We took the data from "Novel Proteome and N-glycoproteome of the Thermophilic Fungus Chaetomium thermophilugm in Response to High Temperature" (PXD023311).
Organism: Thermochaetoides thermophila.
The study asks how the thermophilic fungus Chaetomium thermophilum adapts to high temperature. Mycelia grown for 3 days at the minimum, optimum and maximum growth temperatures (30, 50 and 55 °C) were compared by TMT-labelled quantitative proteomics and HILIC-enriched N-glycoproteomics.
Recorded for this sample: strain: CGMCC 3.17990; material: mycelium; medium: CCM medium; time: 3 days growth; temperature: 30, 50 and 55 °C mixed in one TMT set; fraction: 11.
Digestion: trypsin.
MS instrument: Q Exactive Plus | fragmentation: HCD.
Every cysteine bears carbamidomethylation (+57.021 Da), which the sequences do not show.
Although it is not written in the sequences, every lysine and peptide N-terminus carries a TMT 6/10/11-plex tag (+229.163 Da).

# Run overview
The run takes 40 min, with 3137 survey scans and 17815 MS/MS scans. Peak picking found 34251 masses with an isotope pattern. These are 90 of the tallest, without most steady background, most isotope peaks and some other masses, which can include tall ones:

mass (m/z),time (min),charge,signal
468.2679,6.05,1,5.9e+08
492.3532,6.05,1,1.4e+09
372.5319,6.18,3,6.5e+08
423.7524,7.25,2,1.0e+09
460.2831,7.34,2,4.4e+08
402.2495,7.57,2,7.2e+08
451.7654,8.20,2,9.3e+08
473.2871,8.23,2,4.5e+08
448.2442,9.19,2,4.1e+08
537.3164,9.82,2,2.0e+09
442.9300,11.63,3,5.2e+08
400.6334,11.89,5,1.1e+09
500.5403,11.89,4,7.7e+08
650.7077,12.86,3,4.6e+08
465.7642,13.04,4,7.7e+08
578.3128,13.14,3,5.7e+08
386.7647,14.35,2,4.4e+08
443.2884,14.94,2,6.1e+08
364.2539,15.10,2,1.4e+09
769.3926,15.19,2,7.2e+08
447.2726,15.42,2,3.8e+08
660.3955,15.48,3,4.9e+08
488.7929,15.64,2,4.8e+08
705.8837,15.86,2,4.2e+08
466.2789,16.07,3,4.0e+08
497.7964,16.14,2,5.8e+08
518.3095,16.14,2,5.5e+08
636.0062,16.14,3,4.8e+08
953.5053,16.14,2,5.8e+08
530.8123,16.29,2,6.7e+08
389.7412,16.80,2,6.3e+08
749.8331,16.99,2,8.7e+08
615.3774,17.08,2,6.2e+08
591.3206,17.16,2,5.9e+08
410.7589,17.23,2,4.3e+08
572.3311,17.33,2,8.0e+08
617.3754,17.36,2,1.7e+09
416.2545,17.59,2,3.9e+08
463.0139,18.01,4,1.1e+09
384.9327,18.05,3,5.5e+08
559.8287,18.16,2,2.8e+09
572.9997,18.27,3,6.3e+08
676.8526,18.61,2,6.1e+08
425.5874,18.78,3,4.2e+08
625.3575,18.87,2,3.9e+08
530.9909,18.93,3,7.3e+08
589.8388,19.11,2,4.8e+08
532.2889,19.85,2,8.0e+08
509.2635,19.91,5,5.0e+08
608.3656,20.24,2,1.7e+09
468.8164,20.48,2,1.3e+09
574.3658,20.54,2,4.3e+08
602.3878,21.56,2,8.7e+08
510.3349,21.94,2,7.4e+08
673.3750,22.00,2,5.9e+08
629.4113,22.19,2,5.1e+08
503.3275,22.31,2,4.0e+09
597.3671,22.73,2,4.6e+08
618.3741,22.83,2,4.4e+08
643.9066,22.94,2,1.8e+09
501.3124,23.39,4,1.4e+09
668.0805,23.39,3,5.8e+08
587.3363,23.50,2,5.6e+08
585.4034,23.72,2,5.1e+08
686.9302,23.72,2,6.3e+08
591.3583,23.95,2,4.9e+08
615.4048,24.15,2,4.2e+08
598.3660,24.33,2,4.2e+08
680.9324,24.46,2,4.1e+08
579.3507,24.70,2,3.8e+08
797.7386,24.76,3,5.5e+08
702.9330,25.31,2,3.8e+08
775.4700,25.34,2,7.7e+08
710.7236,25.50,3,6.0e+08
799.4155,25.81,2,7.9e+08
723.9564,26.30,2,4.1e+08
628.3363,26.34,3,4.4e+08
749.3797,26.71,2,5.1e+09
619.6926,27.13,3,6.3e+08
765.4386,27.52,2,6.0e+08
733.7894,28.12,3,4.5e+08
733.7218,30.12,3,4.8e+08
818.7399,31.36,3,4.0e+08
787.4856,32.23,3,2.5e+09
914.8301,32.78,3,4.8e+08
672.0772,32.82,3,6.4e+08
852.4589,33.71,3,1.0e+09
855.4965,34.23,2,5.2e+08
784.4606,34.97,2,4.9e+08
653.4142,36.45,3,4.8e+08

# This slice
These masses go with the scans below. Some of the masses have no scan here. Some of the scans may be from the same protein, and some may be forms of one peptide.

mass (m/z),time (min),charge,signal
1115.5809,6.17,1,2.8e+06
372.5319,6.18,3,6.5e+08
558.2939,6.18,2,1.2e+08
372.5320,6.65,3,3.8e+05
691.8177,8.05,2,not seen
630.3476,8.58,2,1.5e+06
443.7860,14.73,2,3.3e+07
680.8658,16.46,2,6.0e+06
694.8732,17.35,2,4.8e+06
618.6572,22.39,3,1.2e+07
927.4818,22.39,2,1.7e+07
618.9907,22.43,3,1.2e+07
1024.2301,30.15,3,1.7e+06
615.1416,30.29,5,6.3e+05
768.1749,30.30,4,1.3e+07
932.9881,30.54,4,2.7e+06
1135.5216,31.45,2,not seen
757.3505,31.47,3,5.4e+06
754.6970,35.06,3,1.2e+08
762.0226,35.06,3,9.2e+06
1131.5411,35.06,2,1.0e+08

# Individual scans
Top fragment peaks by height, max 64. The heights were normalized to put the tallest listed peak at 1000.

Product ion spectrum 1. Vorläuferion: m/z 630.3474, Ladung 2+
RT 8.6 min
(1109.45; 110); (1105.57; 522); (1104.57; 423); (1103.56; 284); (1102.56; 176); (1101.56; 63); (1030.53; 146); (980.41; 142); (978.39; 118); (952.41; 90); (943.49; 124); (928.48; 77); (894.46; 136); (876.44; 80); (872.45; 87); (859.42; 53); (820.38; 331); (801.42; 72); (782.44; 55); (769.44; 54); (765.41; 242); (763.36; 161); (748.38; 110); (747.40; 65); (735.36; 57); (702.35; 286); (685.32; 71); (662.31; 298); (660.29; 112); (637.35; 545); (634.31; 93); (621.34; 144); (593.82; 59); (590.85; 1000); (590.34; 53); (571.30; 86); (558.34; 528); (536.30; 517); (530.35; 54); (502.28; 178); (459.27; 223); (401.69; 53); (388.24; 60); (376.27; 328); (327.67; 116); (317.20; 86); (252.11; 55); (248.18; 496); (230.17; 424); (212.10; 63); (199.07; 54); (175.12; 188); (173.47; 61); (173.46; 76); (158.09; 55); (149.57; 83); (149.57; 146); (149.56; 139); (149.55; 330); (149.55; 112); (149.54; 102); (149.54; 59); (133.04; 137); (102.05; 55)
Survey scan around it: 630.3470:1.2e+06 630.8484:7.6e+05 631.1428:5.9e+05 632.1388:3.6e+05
Candidate peptides:
1. SAAVPNASGTR: 99%
Marked peaks: 158.09 y1-NH3, 175.12 y1, 230.17 intact tag, 317.20 b1, 388.24 b2, 459.27 b3, 530.35 a4, 558.34 b4, 621.34 precursor-H2O(2+), 685.32 y7-NH3, 702.35 y7, 769.44 b6, 801.42 y8, 872.45 y9, 943.49 y10

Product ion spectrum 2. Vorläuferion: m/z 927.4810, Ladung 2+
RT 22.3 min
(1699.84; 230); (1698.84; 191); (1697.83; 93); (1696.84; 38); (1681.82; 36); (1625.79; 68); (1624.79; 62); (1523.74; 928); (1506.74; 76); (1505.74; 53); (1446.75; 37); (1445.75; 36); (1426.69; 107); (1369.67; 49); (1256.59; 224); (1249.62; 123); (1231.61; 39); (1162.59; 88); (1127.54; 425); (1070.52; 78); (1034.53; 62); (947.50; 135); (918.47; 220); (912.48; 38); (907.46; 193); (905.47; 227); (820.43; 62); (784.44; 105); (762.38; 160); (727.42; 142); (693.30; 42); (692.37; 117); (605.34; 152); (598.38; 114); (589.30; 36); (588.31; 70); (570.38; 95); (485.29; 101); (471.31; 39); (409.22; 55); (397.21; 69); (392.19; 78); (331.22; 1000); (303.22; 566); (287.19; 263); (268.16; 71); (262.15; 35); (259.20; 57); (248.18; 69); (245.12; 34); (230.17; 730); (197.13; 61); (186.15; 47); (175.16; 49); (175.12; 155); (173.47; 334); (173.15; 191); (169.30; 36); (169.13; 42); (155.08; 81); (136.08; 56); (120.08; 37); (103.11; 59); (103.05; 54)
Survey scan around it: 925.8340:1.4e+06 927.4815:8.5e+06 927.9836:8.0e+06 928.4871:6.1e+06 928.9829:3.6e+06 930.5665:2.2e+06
Candidate peptides:
1. TPGLEGYSQSPVFSR: 99%
Marked peaks: 120.08 imm(F), 136.08 imm(Y), 155.08 int PG, 169.13 int PV-CO, 175.12 y1, 197.13 int PV, 230.17 intact tag, 245.12 y2-NH3, 262.15 y2, 268.16 int PGL, 303.22 a1, 331.22 b1, 392.19 y3-NH3, 397.21 int PGLE, 409.22 y3, 485.29 b3, 570.38 a4, 588.31 y5-NH3, 598.38 b4, 605.34 y5, 692.37 y6, 727.42 b5, 762.38 y14(2+), 784.44 b6, 820.43 y7, 907.46 y8, 918.47 precursor-H2O(2+), 947.50 b7, 1034.53 b8, 1070.52 y9, 1127.54 y10, 1162.59 b9, 1231.61 b10-H2O, 1249.62 b10, 1256.59 y11, 1369.67 y12, 1426.69 y13, 1445.75 b12, 1446.75 b12 iso1, 1505.74 y14-H2O, 1506.74 y14-H2O iso1, 1523.74 y14

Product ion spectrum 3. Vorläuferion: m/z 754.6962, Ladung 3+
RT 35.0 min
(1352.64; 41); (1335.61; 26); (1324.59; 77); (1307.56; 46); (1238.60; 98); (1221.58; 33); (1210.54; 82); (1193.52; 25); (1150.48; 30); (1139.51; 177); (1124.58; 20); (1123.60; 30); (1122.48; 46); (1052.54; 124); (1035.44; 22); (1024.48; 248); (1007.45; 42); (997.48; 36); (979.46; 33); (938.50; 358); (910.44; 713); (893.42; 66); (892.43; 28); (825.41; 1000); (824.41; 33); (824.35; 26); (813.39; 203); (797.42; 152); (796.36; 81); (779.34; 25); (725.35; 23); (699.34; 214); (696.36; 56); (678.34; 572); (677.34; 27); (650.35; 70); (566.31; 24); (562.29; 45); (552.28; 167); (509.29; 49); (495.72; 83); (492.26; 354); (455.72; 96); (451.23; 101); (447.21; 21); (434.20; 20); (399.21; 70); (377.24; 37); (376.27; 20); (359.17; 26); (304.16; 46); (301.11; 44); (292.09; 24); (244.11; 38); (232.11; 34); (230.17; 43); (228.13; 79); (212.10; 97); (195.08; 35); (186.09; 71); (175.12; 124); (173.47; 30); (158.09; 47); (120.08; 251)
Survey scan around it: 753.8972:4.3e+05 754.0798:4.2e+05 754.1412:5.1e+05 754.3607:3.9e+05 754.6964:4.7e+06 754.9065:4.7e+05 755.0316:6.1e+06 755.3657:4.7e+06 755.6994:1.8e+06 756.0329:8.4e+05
Candidate peptides:
1. FDWFLNADNPNFTFER: 99%
Marked peaks: 120.08 imm(F), 158.09 y1-NH3, 175.12 y1, 186.09 int NA, 212.10 int NP, 228.13 int LN, 230.17 intact tag, 301.11 int NAD, 304.16 y2, 359.17 int PNF, 377.24 b1, 434.20 y3-NH3, 447.21 y7-NH3(2+), 451.23 y3, 455.72 y7(2+), 492.26 b2, 552.28 y4, 650.35 a3, 678.34 b3, 699.34 y5, 796.36 y6-NH3, 797.42 a4, 813.39 y6, 825.41 b4, 892.43 y7-H2O, 893.42 y7-NH3, 910.44 y7, 938.50 b5, 1007.45 y8-NH3, 1024.48 y8, 1052.54 b6, 1122.48 y9-NH3, 1139.51 y9, 1193.52 y10-NH3, 1210.54 y10, 1221.58 b8-NH3, 1238.60 b8, 1307.56 y11-NH3, 1324.59 y11, 1335.61 b9-NH3, 1352.64 b9

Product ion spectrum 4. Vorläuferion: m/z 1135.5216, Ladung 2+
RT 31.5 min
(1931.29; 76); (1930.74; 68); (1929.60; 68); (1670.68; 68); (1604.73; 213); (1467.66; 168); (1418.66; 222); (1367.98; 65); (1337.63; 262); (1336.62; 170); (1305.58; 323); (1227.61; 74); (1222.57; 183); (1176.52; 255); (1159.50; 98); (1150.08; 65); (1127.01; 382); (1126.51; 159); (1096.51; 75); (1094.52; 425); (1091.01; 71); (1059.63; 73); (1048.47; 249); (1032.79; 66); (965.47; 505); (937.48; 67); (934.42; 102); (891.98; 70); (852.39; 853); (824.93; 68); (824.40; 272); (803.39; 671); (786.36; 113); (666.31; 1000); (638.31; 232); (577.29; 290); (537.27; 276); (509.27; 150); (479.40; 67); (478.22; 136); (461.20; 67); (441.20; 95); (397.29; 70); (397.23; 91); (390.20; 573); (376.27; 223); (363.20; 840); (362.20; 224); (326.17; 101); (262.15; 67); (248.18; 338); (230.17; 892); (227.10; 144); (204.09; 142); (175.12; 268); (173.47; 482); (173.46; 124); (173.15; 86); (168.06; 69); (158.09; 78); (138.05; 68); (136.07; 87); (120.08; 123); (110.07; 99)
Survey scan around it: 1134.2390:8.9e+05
Candidate peptides:
1. CFEWIEQNMPEVDTSR: 99%
Marked peaks: 120.08 imm(F), 158.09 y1-NH3, 175.12 y1, 227.10 int PE, 230.17 intact tag, 262.15 y2, 326.17 int PEV, 362.20 a1, 363.20 y3, 390.20 b1, 441.20 int PEVD, 461.20 y4-NH3, 478.22 y4, 509.27 a2, 537.27 b2, 577.29 y5, 638.31 a3, 666.31 b3, 786.36 y7-NH3, 803.39 y7, 824.40 a4, 852.39 b4, 934.42 y8, 937.48 a5, 965.47 b5, 1048.47 y9, 1094.52 b6, 1126.51 precursor-H2O(2+), 1127.01 precursor-NH3(2+), 1159.50 y10-NH3, 1176.52 y10, 1222.57 b7, 1305.58 y11, 1336.62 b8, 1337.63 b8 iso1, 1418.66 y12, 1467.66 b9, 1604.73 y13

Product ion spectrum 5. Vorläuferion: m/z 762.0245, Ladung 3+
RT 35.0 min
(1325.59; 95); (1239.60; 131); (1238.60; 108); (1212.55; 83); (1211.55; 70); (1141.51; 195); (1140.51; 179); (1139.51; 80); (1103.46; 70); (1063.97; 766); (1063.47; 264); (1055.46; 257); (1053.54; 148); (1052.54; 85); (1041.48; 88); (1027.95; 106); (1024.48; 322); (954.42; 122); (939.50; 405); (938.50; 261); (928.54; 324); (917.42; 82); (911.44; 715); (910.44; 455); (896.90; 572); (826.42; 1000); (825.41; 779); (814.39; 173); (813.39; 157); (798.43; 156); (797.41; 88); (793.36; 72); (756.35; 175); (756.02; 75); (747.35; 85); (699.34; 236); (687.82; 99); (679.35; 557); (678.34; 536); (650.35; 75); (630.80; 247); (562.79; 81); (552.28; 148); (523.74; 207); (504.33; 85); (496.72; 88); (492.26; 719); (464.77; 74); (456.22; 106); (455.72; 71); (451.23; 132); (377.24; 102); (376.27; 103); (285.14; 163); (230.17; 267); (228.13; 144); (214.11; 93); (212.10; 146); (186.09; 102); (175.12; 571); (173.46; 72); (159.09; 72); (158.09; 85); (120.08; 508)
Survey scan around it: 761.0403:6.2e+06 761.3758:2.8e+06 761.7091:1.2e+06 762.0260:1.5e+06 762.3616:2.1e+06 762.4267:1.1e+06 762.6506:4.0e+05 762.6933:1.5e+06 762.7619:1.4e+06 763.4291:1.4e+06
Against scan 3, the neutral mass is about 21.98 Da heavier. Shared peaks include that scan's y1, y3, y4, y5, y6, y7, y7(2+) and y8.
Candidate peptides:
1. FDWFLNADNPNFTFER, carrying a sodium ion in place of a proton (+21.982 Da) at an undetermined site: 90%
Marked peaks: 120.08 imm(F), 158.09 y1-NH3, 159.09 imm(W), 175.12 y1, 186.09 int NA, 212.10 int NP, 228.13 int LN, 230.17 intact tag, 377.24 b1, 451.23 y3, 455.72 y7(2+), 492.26 b2, 552.28 y4, 650.35 a3, 678.34 b3, 699.34 y5, 756.02 precursor-H2O(3+), 756.35 precursor-NH3(3+), 797.41 a4, 813.39 y6, 825.41 b4, 896.90 y14(2+), 910.44 y7, 938.50 b5, 954.42 y15(2+), 1024.48 y8, 1052.54 b6

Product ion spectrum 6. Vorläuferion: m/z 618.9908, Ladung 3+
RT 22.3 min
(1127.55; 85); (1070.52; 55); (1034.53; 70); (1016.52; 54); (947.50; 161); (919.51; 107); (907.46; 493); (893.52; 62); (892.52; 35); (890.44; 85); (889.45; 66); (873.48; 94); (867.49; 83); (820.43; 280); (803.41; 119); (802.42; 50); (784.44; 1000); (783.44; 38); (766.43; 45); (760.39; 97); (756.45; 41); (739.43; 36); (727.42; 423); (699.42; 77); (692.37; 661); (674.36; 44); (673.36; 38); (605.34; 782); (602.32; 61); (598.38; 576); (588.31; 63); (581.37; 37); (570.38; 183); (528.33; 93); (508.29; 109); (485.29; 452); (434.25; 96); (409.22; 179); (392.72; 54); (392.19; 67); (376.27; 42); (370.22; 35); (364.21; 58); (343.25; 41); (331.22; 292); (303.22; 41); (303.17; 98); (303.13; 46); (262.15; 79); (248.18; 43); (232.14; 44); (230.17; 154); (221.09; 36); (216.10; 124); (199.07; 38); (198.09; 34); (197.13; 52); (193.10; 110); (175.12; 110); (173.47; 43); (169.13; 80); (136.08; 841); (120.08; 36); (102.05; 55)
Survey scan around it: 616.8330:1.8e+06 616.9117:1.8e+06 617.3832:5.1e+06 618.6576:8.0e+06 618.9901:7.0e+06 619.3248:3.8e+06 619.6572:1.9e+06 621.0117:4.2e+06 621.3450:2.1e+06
Candidate peptides:
1. TPGLEGYSQSPVFSR isolated at M+1: 99%
Marked peaks: 102.05 imm(E), 120.08 imm(F), 136.08 imm(Y), 169.13 int PV-CO, 175.12 y1, 193.10 int GY-CO, 197.13 int PV, 198.09 int SQ-H2O, 216.10 int SQ, 221.09 int GY, 230.17 intact tag, 262.15 y2, 303.13 int SQS, 303.17 y5(2+), 303.22 a1, 331.22 b1, 392.19 y3-NH3, 409.22 y3, 485.29 b3, 508.29 y4, 570.38 a4, 588.31 y5-NH3, 598.38 b4, 605.34 y5, 674.36 y6-H2O, 692.37 y6, 699.42 a5, 727.42 b5, 756.45 a6, 766.43 b6-H2O, 784.44 b6, 802.42 y7-H2O, 803.41 y7-NH3, 820.43 y7, 889.45 y8-H2O, 890.44 y8-NH3, 907.46 y8, 919.51 a7, 947.50 b7, 1016.52 b8-H2O, 1034.53 b8, 1070.52 y9, 1127.55 y10

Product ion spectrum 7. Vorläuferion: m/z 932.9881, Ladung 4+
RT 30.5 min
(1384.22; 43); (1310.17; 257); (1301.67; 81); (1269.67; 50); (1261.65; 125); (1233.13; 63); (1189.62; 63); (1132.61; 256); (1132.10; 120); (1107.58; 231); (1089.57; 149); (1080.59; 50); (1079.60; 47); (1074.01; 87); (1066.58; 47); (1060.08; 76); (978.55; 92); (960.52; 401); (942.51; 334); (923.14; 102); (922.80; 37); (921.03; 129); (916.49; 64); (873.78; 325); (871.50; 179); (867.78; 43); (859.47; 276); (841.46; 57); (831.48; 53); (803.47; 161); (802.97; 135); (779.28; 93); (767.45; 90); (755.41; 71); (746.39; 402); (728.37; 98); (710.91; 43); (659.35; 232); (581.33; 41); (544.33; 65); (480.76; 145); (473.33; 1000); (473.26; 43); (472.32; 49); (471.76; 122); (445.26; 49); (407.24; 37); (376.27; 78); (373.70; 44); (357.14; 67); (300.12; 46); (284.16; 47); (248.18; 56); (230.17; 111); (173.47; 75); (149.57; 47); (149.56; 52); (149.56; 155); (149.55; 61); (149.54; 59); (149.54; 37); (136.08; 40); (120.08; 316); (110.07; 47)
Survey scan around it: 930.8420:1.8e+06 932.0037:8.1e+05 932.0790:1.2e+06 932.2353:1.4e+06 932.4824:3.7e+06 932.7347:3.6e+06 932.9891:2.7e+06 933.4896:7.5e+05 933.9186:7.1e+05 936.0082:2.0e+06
Candidate peptides:
1. SQVDSITFPGSDGSYDVHALVVRPSFFDPK isolated at M+3: 99%
Marked peaks: 110.07 imm(H), 120.08 imm(F), 136.08 imm(Y), 230.17 intact tag, 357.14 int PGSD, 376.27 y1, 445.26 b2, 473.33 y2, 544.33 b3, 581.33 y13(3+), 659.35 b4, 710.91 y10(2+), 728.37 b5-H2O, 746.39 b5, 767.45 y11(2+), 802.97 y12(2+), 803.47 y12(2+) iso1, 831.48 a6, 841.46 b6-H2O, 859.47 b6, 871.50 y13(2+), 873.78 y22(3+), 921.03 y14(2+), 922.80 y23(3+), 923.14 y23(3+) iso1, 942.51 b7-H2O, 960.52 b7, 978.55 y15(2+), 1060.08 y16(2+), 1066.58 y7, 1089.57 b8-H2O, 1107.58 b8, 1132.10 y18(2+), 1132.61 y18(2+) iso1, 1189.62 y19(2+), 1233.13 y20(2+), 1301.67 y22-NH3(2+), 1310.17 y22(2+)

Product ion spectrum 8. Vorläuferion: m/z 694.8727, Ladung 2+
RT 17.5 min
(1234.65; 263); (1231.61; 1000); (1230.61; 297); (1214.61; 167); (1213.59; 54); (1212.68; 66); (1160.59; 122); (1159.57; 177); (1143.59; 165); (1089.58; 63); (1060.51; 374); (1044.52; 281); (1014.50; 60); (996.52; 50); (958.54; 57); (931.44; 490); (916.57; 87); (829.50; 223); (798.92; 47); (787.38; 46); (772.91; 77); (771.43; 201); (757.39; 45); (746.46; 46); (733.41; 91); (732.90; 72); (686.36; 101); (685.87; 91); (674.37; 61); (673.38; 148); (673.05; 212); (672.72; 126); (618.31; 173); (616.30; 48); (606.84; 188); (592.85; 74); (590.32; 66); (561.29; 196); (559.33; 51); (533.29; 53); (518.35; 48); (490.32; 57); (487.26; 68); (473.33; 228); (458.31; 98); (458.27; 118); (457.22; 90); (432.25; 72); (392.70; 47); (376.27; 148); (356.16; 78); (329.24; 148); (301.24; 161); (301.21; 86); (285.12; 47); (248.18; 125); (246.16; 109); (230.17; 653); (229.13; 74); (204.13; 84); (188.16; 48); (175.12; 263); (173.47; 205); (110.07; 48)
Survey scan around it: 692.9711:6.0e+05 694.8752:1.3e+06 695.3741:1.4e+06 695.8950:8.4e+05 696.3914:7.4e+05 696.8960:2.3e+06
Candidate peptides:
1. VQ[Deamidated]CPSELVAR: 99%
Marked peaks: 175.12 y1, 229.13 y2-NH3, 230.17 intact tag, 246.16 y2, 301.24 a1, 329.24 b1, 458.27 b2, 458.31 y4, 590.32 a3, 618.31 b3, 674.37 y6, 685.87 precursor-H2O(2+), 686.36 precursor-NH3(2+), 771.43 y7, 931.44 b6, 1044.52 b7, 1060.51 y9, 1143.59 b8

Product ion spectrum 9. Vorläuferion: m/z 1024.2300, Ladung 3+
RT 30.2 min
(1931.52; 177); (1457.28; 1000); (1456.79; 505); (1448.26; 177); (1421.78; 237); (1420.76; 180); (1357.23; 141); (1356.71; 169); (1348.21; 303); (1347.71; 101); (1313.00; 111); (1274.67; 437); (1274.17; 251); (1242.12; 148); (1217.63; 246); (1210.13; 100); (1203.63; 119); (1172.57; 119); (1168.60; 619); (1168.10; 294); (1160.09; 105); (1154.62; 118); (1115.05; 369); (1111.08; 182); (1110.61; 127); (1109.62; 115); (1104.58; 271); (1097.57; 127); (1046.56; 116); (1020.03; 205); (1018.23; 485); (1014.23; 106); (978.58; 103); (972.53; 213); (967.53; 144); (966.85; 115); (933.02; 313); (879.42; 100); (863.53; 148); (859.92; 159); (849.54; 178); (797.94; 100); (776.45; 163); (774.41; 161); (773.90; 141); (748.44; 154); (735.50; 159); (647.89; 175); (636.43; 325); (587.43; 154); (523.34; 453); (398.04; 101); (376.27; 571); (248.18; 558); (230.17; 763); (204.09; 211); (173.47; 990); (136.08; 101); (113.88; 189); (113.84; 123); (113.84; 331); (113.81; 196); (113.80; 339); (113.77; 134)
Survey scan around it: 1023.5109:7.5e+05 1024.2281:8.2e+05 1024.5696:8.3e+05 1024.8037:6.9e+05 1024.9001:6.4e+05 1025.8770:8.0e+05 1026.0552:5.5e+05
Candidate peptides:
1. KFEFQRPYGSYVMENVLFK isolated at M+1: 99%
Marked peaks: 136.08 imm(Y), 230.17 intact tag, 376.27 y1, 523.34 y2, 587.43 b1, 636.43 y3, 647.89 b6(2+), 735.50 y4, 797.94 b9-NH3(2+), 849.54 y5, 863.53 b3, 972.53 b12-NH3(2+), 978.58 y6, 1018.23 precursor-NH3(3+), 1046.56 b13(2+), 1109.62 y7, 1111.08 b14(2+), 1160.09 y17-NH3(2+), 1168.10 b15(2+), 1168.60 y17(2+), 1217.63 b16(2+), 1242.12 y18(2+), 1274.17 b17(2+), 1274.67 b17(2+) iso1, 1347.71 b18(2+), 1348.21 b18(2+) iso1

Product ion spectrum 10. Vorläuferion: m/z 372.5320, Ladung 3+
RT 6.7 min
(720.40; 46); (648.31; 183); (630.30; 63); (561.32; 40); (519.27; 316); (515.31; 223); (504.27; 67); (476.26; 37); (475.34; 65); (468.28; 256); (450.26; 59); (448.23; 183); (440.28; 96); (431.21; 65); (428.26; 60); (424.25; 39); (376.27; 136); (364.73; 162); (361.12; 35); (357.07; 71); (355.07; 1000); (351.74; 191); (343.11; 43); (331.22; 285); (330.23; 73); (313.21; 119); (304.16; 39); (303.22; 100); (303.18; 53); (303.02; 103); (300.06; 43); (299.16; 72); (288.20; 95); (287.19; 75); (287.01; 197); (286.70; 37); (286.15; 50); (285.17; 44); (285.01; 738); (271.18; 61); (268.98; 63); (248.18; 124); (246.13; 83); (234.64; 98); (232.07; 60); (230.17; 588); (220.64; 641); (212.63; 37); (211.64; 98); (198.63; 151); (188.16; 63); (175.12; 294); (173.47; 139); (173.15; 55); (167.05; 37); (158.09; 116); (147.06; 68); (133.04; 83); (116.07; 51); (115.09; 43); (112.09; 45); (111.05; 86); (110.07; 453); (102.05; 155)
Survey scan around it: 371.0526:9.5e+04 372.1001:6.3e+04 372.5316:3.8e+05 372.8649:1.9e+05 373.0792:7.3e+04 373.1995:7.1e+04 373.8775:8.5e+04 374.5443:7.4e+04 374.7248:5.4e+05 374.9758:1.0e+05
Candidate peptides:
1. THEACIR: 99%
Marked peaks: 102.05 imm(E), 110.07 imm(H), 112.09 imm(R-NH3), 133.04 imm(C(cam)), 158.09 y1-NH3, 175.12 y1, 230.17 intact tag, 234.64 b2(2+), 271.18 y2-NH3, 288.20 y2, 299.16 b3(2+), 303.22 a1, 331.22 b1, 343.11 int EAC-H2O, 361.12 int EAC, 431.21 y3-NH3, 440.28 a2, 448.23 y3, 450.26 b2-H2O, 468.28 b2, 519.27 y4, 630.30 y5-H2O, 648.31 y5

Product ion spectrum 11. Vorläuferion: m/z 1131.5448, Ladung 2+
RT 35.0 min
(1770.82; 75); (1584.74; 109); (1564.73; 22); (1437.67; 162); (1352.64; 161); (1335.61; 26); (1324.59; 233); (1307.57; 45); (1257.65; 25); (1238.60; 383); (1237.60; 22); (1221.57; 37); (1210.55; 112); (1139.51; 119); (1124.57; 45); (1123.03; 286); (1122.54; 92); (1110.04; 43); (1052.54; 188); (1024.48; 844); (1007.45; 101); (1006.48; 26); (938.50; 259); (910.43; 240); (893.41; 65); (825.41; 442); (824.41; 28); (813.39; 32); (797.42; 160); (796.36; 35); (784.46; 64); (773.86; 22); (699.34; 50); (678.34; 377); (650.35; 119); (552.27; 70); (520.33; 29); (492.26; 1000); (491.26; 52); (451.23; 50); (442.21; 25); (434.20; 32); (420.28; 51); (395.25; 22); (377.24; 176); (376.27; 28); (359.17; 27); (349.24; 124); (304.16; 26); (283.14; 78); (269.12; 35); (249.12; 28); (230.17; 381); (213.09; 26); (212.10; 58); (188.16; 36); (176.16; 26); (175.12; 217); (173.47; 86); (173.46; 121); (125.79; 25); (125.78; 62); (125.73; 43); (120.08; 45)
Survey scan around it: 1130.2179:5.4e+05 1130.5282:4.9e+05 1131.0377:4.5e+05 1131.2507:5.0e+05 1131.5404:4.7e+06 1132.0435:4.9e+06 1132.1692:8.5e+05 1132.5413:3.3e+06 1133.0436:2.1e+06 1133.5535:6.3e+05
Same neutral mass as scan 3, at another charge and at about the same time. Shared peaks include scan 3's y4, y5, y6, y7, y8, y9, y10 and y11.
Candidate peptides:
1. FDWFLNADNPNFTFER: 99%
Marked peaks: 120.08 imm(F), 175.12 y1, 212.10 int NP, 230.17 intact tag, 249.12 int FT, 304.16 y2, 349.24 a1, 359.17 int PNF, 377.24 b1, 434.20 y3-NH3, 451.23 y3, 492.26 b2, 552.27 y4, 650.35 a3, 678.34 b3, 699.34 y5, 796.36 y6-NH3, 797.42 a4, 813.39 y6, 825.41 b4, 893.41 y7-NH3, 910.43 y7, 938.50 b5, 1006.48 y8-H2O, 1007.45 y8-NH3, 1024.48 y8, 1052.54 b6, 1122.54 precursor-H2O(2+), 1123.03 precursor-NH3(2+), 1139.51 y9, 1210.55 y10, 1221.57 b8-NH3, 1238.60 b8, 1307.57 y11-NH3, 1324.59 y11, 1335.61 b9-NH3, 1352.64 b9, 1437.67 y12, 1584.74 y13, 1770.82 y14

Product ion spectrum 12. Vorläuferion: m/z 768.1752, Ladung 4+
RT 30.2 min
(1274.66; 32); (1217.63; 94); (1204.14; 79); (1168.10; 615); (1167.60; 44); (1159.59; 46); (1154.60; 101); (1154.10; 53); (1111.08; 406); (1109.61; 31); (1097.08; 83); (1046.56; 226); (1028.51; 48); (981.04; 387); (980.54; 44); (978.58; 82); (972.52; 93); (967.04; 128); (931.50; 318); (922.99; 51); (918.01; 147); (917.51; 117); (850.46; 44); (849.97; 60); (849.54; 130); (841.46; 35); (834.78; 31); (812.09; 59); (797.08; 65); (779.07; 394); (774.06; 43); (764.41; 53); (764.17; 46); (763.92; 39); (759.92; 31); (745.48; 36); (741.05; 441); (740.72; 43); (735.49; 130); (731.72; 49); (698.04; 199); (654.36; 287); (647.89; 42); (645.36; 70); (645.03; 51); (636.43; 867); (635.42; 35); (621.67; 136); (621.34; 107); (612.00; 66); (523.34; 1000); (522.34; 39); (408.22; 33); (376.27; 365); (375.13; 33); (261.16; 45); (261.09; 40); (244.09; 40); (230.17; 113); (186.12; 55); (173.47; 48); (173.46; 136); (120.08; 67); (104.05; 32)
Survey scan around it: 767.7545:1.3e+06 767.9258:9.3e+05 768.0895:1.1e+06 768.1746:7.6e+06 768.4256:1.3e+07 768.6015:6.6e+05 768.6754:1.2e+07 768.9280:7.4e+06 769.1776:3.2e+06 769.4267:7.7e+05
Candidate peptides:
1. KFEFQRPYGSYVMENVLFK: 99%
Marked peaks: 104.05 imm(M), 120.08 imm(F), 230.17 intact tag, 244.09 int EN, 261.09 int ME, 375.13 int MEN, 376.27 y1, 523.34 y2, 621.34 b11(3+), 621.67 b11(3+) iso1, 636.43 y3, 647.89 b6(2+), 654.36 b12(3+), 698.04 b13(3+), 735.49 y4, 741.05 b14(3+), 763.92 precursor-NH3(4+), 764.17 precursor-NH3(4+) iso1, 779.07 b15(3+), 812.09 b16(3+), 841.46 b10-NH3(2+), 849.54 y5, 849.97 b10(2+), 922.99 b11-NH3(2+), 931.50 b11(2+), 972.52 b12-NH3(2+), 978.58 y6, 981.04 b12(2+), 1046.56 b13(2+), 1109.61 y7, 1111.08 b14(2+), 1159.59 b15-NH3(2+), 1168.10 b15(2+), 1217.63 b16(2+)

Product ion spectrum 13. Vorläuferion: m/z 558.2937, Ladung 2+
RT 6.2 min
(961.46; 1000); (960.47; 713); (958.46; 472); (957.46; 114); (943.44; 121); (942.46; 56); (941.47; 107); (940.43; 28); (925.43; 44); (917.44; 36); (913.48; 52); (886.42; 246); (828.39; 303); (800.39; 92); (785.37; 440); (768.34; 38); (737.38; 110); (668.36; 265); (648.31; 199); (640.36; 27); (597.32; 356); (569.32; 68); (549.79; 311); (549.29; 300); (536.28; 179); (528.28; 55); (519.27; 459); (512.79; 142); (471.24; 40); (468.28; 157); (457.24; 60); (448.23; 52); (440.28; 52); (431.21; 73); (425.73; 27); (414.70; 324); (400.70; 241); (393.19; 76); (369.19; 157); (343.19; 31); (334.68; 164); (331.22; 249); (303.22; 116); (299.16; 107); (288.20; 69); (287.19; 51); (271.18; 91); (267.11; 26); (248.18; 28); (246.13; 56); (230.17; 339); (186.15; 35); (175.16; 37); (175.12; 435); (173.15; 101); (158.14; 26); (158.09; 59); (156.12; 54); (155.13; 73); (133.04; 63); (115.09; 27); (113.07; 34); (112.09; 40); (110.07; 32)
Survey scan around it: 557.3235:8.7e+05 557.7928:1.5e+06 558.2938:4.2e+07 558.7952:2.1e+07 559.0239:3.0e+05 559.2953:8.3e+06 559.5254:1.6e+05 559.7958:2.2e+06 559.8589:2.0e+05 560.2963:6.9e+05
The same neutral mass as scan 10, at another charge and at about the same time. Shared peaks include that scan's b1, b2, y1, y2, y3, y4 and y5.
Candidate peptides:
1. THEACIR: 99%
Marked peaks: 110.07 imm(H), 112.09 imm(R-NH3), 133.04 imm(C(cam)), 158.09 y1-NH3, 175.12 y1, 230.17 intact tag, 267.11 int HE, 271.18 y2-NH3, 288.20 y2, 303.22 a1, 331.22 b1, 334.68 b4(2+), 393.19 y6(2+), 414.70 b5(2+), 431.21 y3-NH3, 440.28 a2, 448.23 y3, 468.28 b2, 471.24 b6(2+), 519.27 y4, 549.29 precursor-H2O(2+), 549.79 precursor-NH3(2+), 569.32 a3, 597.32 b3, 640.36 a4, 648.31 y5, 668.36 b4, 768.34 y6-NH3, 785.37 y6, 800.39 a5, 828.39 b5, 913.48 a6, 941.47 b6

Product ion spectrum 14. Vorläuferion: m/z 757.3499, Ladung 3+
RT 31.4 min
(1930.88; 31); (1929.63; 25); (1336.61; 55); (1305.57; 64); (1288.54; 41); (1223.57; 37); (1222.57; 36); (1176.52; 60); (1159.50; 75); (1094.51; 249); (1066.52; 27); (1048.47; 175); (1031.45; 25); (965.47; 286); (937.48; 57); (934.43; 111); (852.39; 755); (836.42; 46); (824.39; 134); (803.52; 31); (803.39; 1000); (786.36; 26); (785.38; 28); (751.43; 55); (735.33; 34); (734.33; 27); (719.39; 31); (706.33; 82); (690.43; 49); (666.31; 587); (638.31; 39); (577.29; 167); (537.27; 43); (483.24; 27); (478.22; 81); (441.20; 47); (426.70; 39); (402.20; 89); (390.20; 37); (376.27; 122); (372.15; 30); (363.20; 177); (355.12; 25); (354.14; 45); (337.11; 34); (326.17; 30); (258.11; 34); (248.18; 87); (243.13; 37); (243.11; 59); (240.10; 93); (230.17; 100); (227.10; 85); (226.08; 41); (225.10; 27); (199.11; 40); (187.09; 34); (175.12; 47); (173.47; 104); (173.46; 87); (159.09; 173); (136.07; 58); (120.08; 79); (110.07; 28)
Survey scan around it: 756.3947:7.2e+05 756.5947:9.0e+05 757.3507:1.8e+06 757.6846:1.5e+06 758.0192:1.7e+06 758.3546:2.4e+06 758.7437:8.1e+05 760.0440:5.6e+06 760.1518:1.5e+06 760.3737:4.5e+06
Same neutral mass as scan 4, in a different charge state and at about the same time. Recurring here: that scan's y3, y4, y5, y7, y8, y9, y10 and y11.
Candidate peptides:
1. CFEWIEQNMPEVDTSR: 99%
Marked peaks: 120.08 imm(F), 159.09 imm(W), 175.12 y1, 199.11 int PE-CO, 227.10 int PE, 230.17 intact tag, 240.10 int EQ-H2O, 243.11 int QN, 243.13 int IE, 258.11 int EQ, 326.17 int PEV, 354.14 int EQN-H2O, 363.20 y3, 372.15 int EQN, 390.20 b1, 402.20 y7(2+), 441.20 int PEVD, 478.22 y4, 537.27 b2, 577.29 y5, 638.31 a3, 666.31 b3, 706.33 y6, 785.38 y7-H2O, 786.36 y7-NH3, 803.39 y7, 824.39 a4, 852.39 b4, 934.43 y8, 937.48 a5, 965.47 b5, 1031.45 y9-NH3, 1048.47 y9, 1066.52 a6, 1094.51 b6, 1159.50 y10-NH3, 1176.52 y10, 1222.57 b7, 1223.57 b7 iso1, 1288.54 y11-NH3, 1305.57 y11, 1336.61 b8

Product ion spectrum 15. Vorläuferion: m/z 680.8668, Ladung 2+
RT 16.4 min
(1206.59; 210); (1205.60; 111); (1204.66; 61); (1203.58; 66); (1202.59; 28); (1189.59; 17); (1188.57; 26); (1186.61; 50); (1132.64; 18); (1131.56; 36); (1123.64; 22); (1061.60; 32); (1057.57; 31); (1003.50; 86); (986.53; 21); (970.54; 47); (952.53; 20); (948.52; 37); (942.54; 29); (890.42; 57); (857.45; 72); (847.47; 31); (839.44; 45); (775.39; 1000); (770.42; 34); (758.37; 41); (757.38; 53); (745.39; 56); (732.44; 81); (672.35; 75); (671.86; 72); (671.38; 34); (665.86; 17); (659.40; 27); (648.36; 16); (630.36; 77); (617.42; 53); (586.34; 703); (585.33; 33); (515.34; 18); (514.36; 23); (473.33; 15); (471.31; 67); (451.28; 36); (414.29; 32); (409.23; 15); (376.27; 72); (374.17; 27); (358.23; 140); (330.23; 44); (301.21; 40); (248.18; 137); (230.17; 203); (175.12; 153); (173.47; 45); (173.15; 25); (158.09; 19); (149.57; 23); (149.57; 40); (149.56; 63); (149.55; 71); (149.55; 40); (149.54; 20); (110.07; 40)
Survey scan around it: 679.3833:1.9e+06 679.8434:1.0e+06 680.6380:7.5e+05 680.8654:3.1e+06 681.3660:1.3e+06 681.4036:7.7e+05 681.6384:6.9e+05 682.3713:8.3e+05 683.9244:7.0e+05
Candidate peptides:
1. QLDPSSLSER: 99%
Marked peaks: 158.09 y1-NH3, 175.12 y1, 230.17 intact tag, 330.23 a1, 358.23 b1, 374.17 y3-NH3, 471.31 b2, 586.34 b3, 671.86 precursor-H2O(2+), 672.35 precursor-NH3(2+), 757.38 y7-H2O, 758.37 y7-NH3, 770.42 b5, 775.39 y7, 839.44 b6-H2O, 857.45 b6, 890.42 y8, 942.54 a7, 952.53 b7-H2O, 970.54 b7, 1003.50 y9, 1057.57 b8, 1186.61 b9

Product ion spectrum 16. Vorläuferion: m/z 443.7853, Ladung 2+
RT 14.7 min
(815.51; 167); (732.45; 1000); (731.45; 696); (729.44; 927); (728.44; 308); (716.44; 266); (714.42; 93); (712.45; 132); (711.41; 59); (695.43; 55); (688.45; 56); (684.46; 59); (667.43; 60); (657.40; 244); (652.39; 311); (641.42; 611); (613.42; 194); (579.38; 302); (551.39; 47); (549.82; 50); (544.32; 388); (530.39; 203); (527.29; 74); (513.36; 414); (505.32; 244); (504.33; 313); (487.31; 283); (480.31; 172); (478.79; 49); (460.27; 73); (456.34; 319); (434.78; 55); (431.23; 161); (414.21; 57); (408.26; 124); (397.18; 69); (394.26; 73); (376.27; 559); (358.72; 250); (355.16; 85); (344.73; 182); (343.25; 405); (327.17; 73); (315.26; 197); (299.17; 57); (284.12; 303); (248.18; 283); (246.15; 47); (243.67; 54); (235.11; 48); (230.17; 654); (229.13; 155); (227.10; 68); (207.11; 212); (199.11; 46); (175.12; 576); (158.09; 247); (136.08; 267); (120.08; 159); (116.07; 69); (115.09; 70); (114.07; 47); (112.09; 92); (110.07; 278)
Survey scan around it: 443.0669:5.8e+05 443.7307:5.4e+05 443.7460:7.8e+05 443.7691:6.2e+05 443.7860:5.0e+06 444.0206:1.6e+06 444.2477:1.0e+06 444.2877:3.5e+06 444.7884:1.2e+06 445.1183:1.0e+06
Candidate peptides:
1. LGAAVAR: 50%
2. IGAAVAR: 5%
3. anything else: 45%
Leucine and isoleucine cannot be told apart here.
Marked peaks (first sequence): 112.09 imm(R-NH3), 158.09 y1-NH3, 175.12 y1, 229.13 y2-NH3, 230.17 intact tag, 246.15 y2, 299.17 int GAAV, 315.26 a1, 343.25 b1, 434.78 precursor-H2O(2+), 527.29 y6-NH3, 544.32 y6, 613.42 a5, 641.42 b5, 684.46 a6, 712.45 b6

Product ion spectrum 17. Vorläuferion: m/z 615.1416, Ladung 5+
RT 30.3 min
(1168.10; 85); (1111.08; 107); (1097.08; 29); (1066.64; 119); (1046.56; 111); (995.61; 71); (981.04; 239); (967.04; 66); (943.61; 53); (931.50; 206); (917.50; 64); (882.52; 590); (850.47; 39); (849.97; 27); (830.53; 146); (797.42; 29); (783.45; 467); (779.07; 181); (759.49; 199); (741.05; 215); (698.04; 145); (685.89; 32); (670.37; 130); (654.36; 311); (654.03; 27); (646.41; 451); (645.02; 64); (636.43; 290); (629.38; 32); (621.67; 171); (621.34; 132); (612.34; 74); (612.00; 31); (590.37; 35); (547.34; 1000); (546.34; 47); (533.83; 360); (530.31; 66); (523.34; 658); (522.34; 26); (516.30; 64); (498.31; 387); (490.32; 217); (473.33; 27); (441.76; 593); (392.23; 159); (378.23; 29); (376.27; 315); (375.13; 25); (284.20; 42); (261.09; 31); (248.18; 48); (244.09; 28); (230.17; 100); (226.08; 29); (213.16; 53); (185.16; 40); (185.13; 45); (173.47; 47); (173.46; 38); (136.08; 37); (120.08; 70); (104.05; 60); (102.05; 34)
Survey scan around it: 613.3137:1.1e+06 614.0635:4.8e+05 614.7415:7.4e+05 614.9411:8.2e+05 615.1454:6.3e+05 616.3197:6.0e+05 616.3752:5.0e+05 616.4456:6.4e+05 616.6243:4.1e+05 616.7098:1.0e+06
Candidate peptides:
1. KFEFQRPYGSYVMENVLFK isolated at M+2: 98%
Marked peaks: 102.05 imm(E), 104.05 imm(M), 120.08 imm(F), 136.08 imm(Y), 230.17 intact tag, 375.13 int MEN, 376.27 y1, 523.34 y2, 621.34 b11(3+), 621.67 b11(3+) iso1, 636.43 y3, 654.36 b12(3+), 698.04 b13(3+), 741.05 b14(3+), 779.07 b15(3+), 849.97 b10(2+), 850.47 b10(2+) iso1, 931.50 b11(2+), 981.04 b12(2+), 1046.56 b13(2+), 1111.08 b14(2+), 1168.10 b15(2+)

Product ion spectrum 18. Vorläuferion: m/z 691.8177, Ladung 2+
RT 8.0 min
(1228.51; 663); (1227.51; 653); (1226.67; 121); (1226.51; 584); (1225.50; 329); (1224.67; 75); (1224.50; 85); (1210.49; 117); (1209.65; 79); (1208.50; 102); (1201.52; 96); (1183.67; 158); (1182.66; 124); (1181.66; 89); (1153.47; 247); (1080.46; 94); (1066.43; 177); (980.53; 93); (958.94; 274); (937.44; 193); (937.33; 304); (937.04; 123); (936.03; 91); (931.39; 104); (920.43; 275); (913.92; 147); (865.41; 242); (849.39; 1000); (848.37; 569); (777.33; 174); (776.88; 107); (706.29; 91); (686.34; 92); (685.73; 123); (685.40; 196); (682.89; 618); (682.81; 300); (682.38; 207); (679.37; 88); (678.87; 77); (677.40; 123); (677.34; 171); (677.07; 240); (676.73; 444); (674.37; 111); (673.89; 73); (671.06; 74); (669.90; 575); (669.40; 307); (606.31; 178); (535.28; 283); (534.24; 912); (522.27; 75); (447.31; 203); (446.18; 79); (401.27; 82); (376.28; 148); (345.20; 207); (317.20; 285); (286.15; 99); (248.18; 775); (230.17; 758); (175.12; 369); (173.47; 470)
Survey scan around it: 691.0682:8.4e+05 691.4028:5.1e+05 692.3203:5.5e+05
Candidate peptides:
1. SW[Dioxidation]AAGDACQR: 90%
Marked peaks: 175.12 y1, 230.17 intact tag, 286.15 y2-NH3, 317.20 b1, 446.18 y3-NH3, 534.24 y4, 606.31 b3, 677.34 b4, 682.81 precursor-H2O(2+), 706.29 y6, 777.33 y7, 848.37 y8, 849.39 b6, 920.43 b7, 1066.43 y9, 1080.46 b8

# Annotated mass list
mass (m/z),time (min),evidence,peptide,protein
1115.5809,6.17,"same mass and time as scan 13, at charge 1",THEACIR,2-methylcitrate dehydratase-like protein (G0S1D1)
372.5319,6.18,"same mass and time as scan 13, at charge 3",THEACIR,2-methylcitrate dehydratase-like protein (G0S1D1)
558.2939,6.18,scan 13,THEACIR,2-methylcitrate dehydratase-like protein (G0S1D1)
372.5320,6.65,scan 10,THEACIR,2-methylcitrate dehydratase-like protein (G0S1D1)
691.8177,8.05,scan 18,SW[Dioxidation]AAGDACQR,2-methylcitrate dehydratase-like protein (G0S1D1)
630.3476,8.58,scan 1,SAAVPNASGTR,Chromatin modification-related protein EAF6 (G0SCB7)
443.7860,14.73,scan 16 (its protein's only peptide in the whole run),LGAAVAR (only a guess),"D-isomer specific 2-hydroxyacid dehydrogenase NAD-binding domain-containing protein (G0SHZ2), if the peptide is right (rests on one peptide)"
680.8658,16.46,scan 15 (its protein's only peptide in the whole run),QLDPSSLSER,Putative glycerol transporter protein (G0SF43) (rests on one peptide)
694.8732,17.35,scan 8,VQ[Deamidated]CPSELVAR,Cellulase (G0S9D9)
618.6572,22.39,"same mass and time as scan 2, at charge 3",TPGLEGYSQSPVFSR,Chromatin modification-related protein EAF6 (G0SCB7)
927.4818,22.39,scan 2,TPGLEGYSQSPVFSR,Chromatin modification-related protein EAF6 (G0SCB7)
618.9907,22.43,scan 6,TPGLEGYSQSPVFSR isolated at M+1,Chromatin modification-related protein EAF6 (G0SCB7)
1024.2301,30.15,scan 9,KFEFQRPYGSYVMENVLFK isolated at M+1,2-methylcitrate dehydratase-like protein (G0S1D1)
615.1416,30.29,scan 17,KFEFQRPYGSYVMENVLFK isolated at M+2,2-methylcitrate dehydratase-like protein (G0S1D1)
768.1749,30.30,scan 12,KFEFQRPYGSYVMENVLFK,2-methylcitrate dehydratase-like protein (G0S1D1)
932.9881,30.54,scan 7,SQVDSITFPGSDGSYDVHALVVRPSFFDPK isolated at M+3,Chromatin modification-related protein EAF6 (G0SCB7)
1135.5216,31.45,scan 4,CFEWIEQNMPEVDTSR,Chromatin modification-related protein EAF6 (G0SCB7)
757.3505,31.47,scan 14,CFEWIEQNMPEVDTSR,Chromatin modification-related protein EAF6 (G0SCB7)
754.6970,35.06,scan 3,FDWFLNADNPNFTFER,Cellulase (G0S9D9)
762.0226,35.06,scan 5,"FDWFLNADNPNFTFER, carrying a sodium ion in place of a proton (+21.982 Da) at an undetermined site",Cellulase (G0S9D9)
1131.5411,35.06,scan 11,FDWFLNADNPNFTFER,Cellulase (G0S9D9)

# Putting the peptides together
- Scans 1, 2, 4, 6, 7 and 14: 4 peptides of Chromatin modification-related protein EAF6 (CTHT_0056650, G0SCB7, Chaetomium thermophilum). These scans cover residues 217-227, 463-477, 634-663 and 734-749 of its 908 residues.
- Scans 3, 5, 8 and 11: 2 peptides of Cellulase (CTHT_0045500, G0S9D9, Chaetomium thermophilum). These scans cover residues 191-216 of its 314 residues.
- Scans 9, 10, 12, 13, 17 and 18: 3 peptides of 2-methylcitrate dehydratase-like protein (CTHT_0013170, G0S1D1, Chaetomium thermophilum). These scans cover residues 295-304, 339-357 and 397-403 of its 566 residues.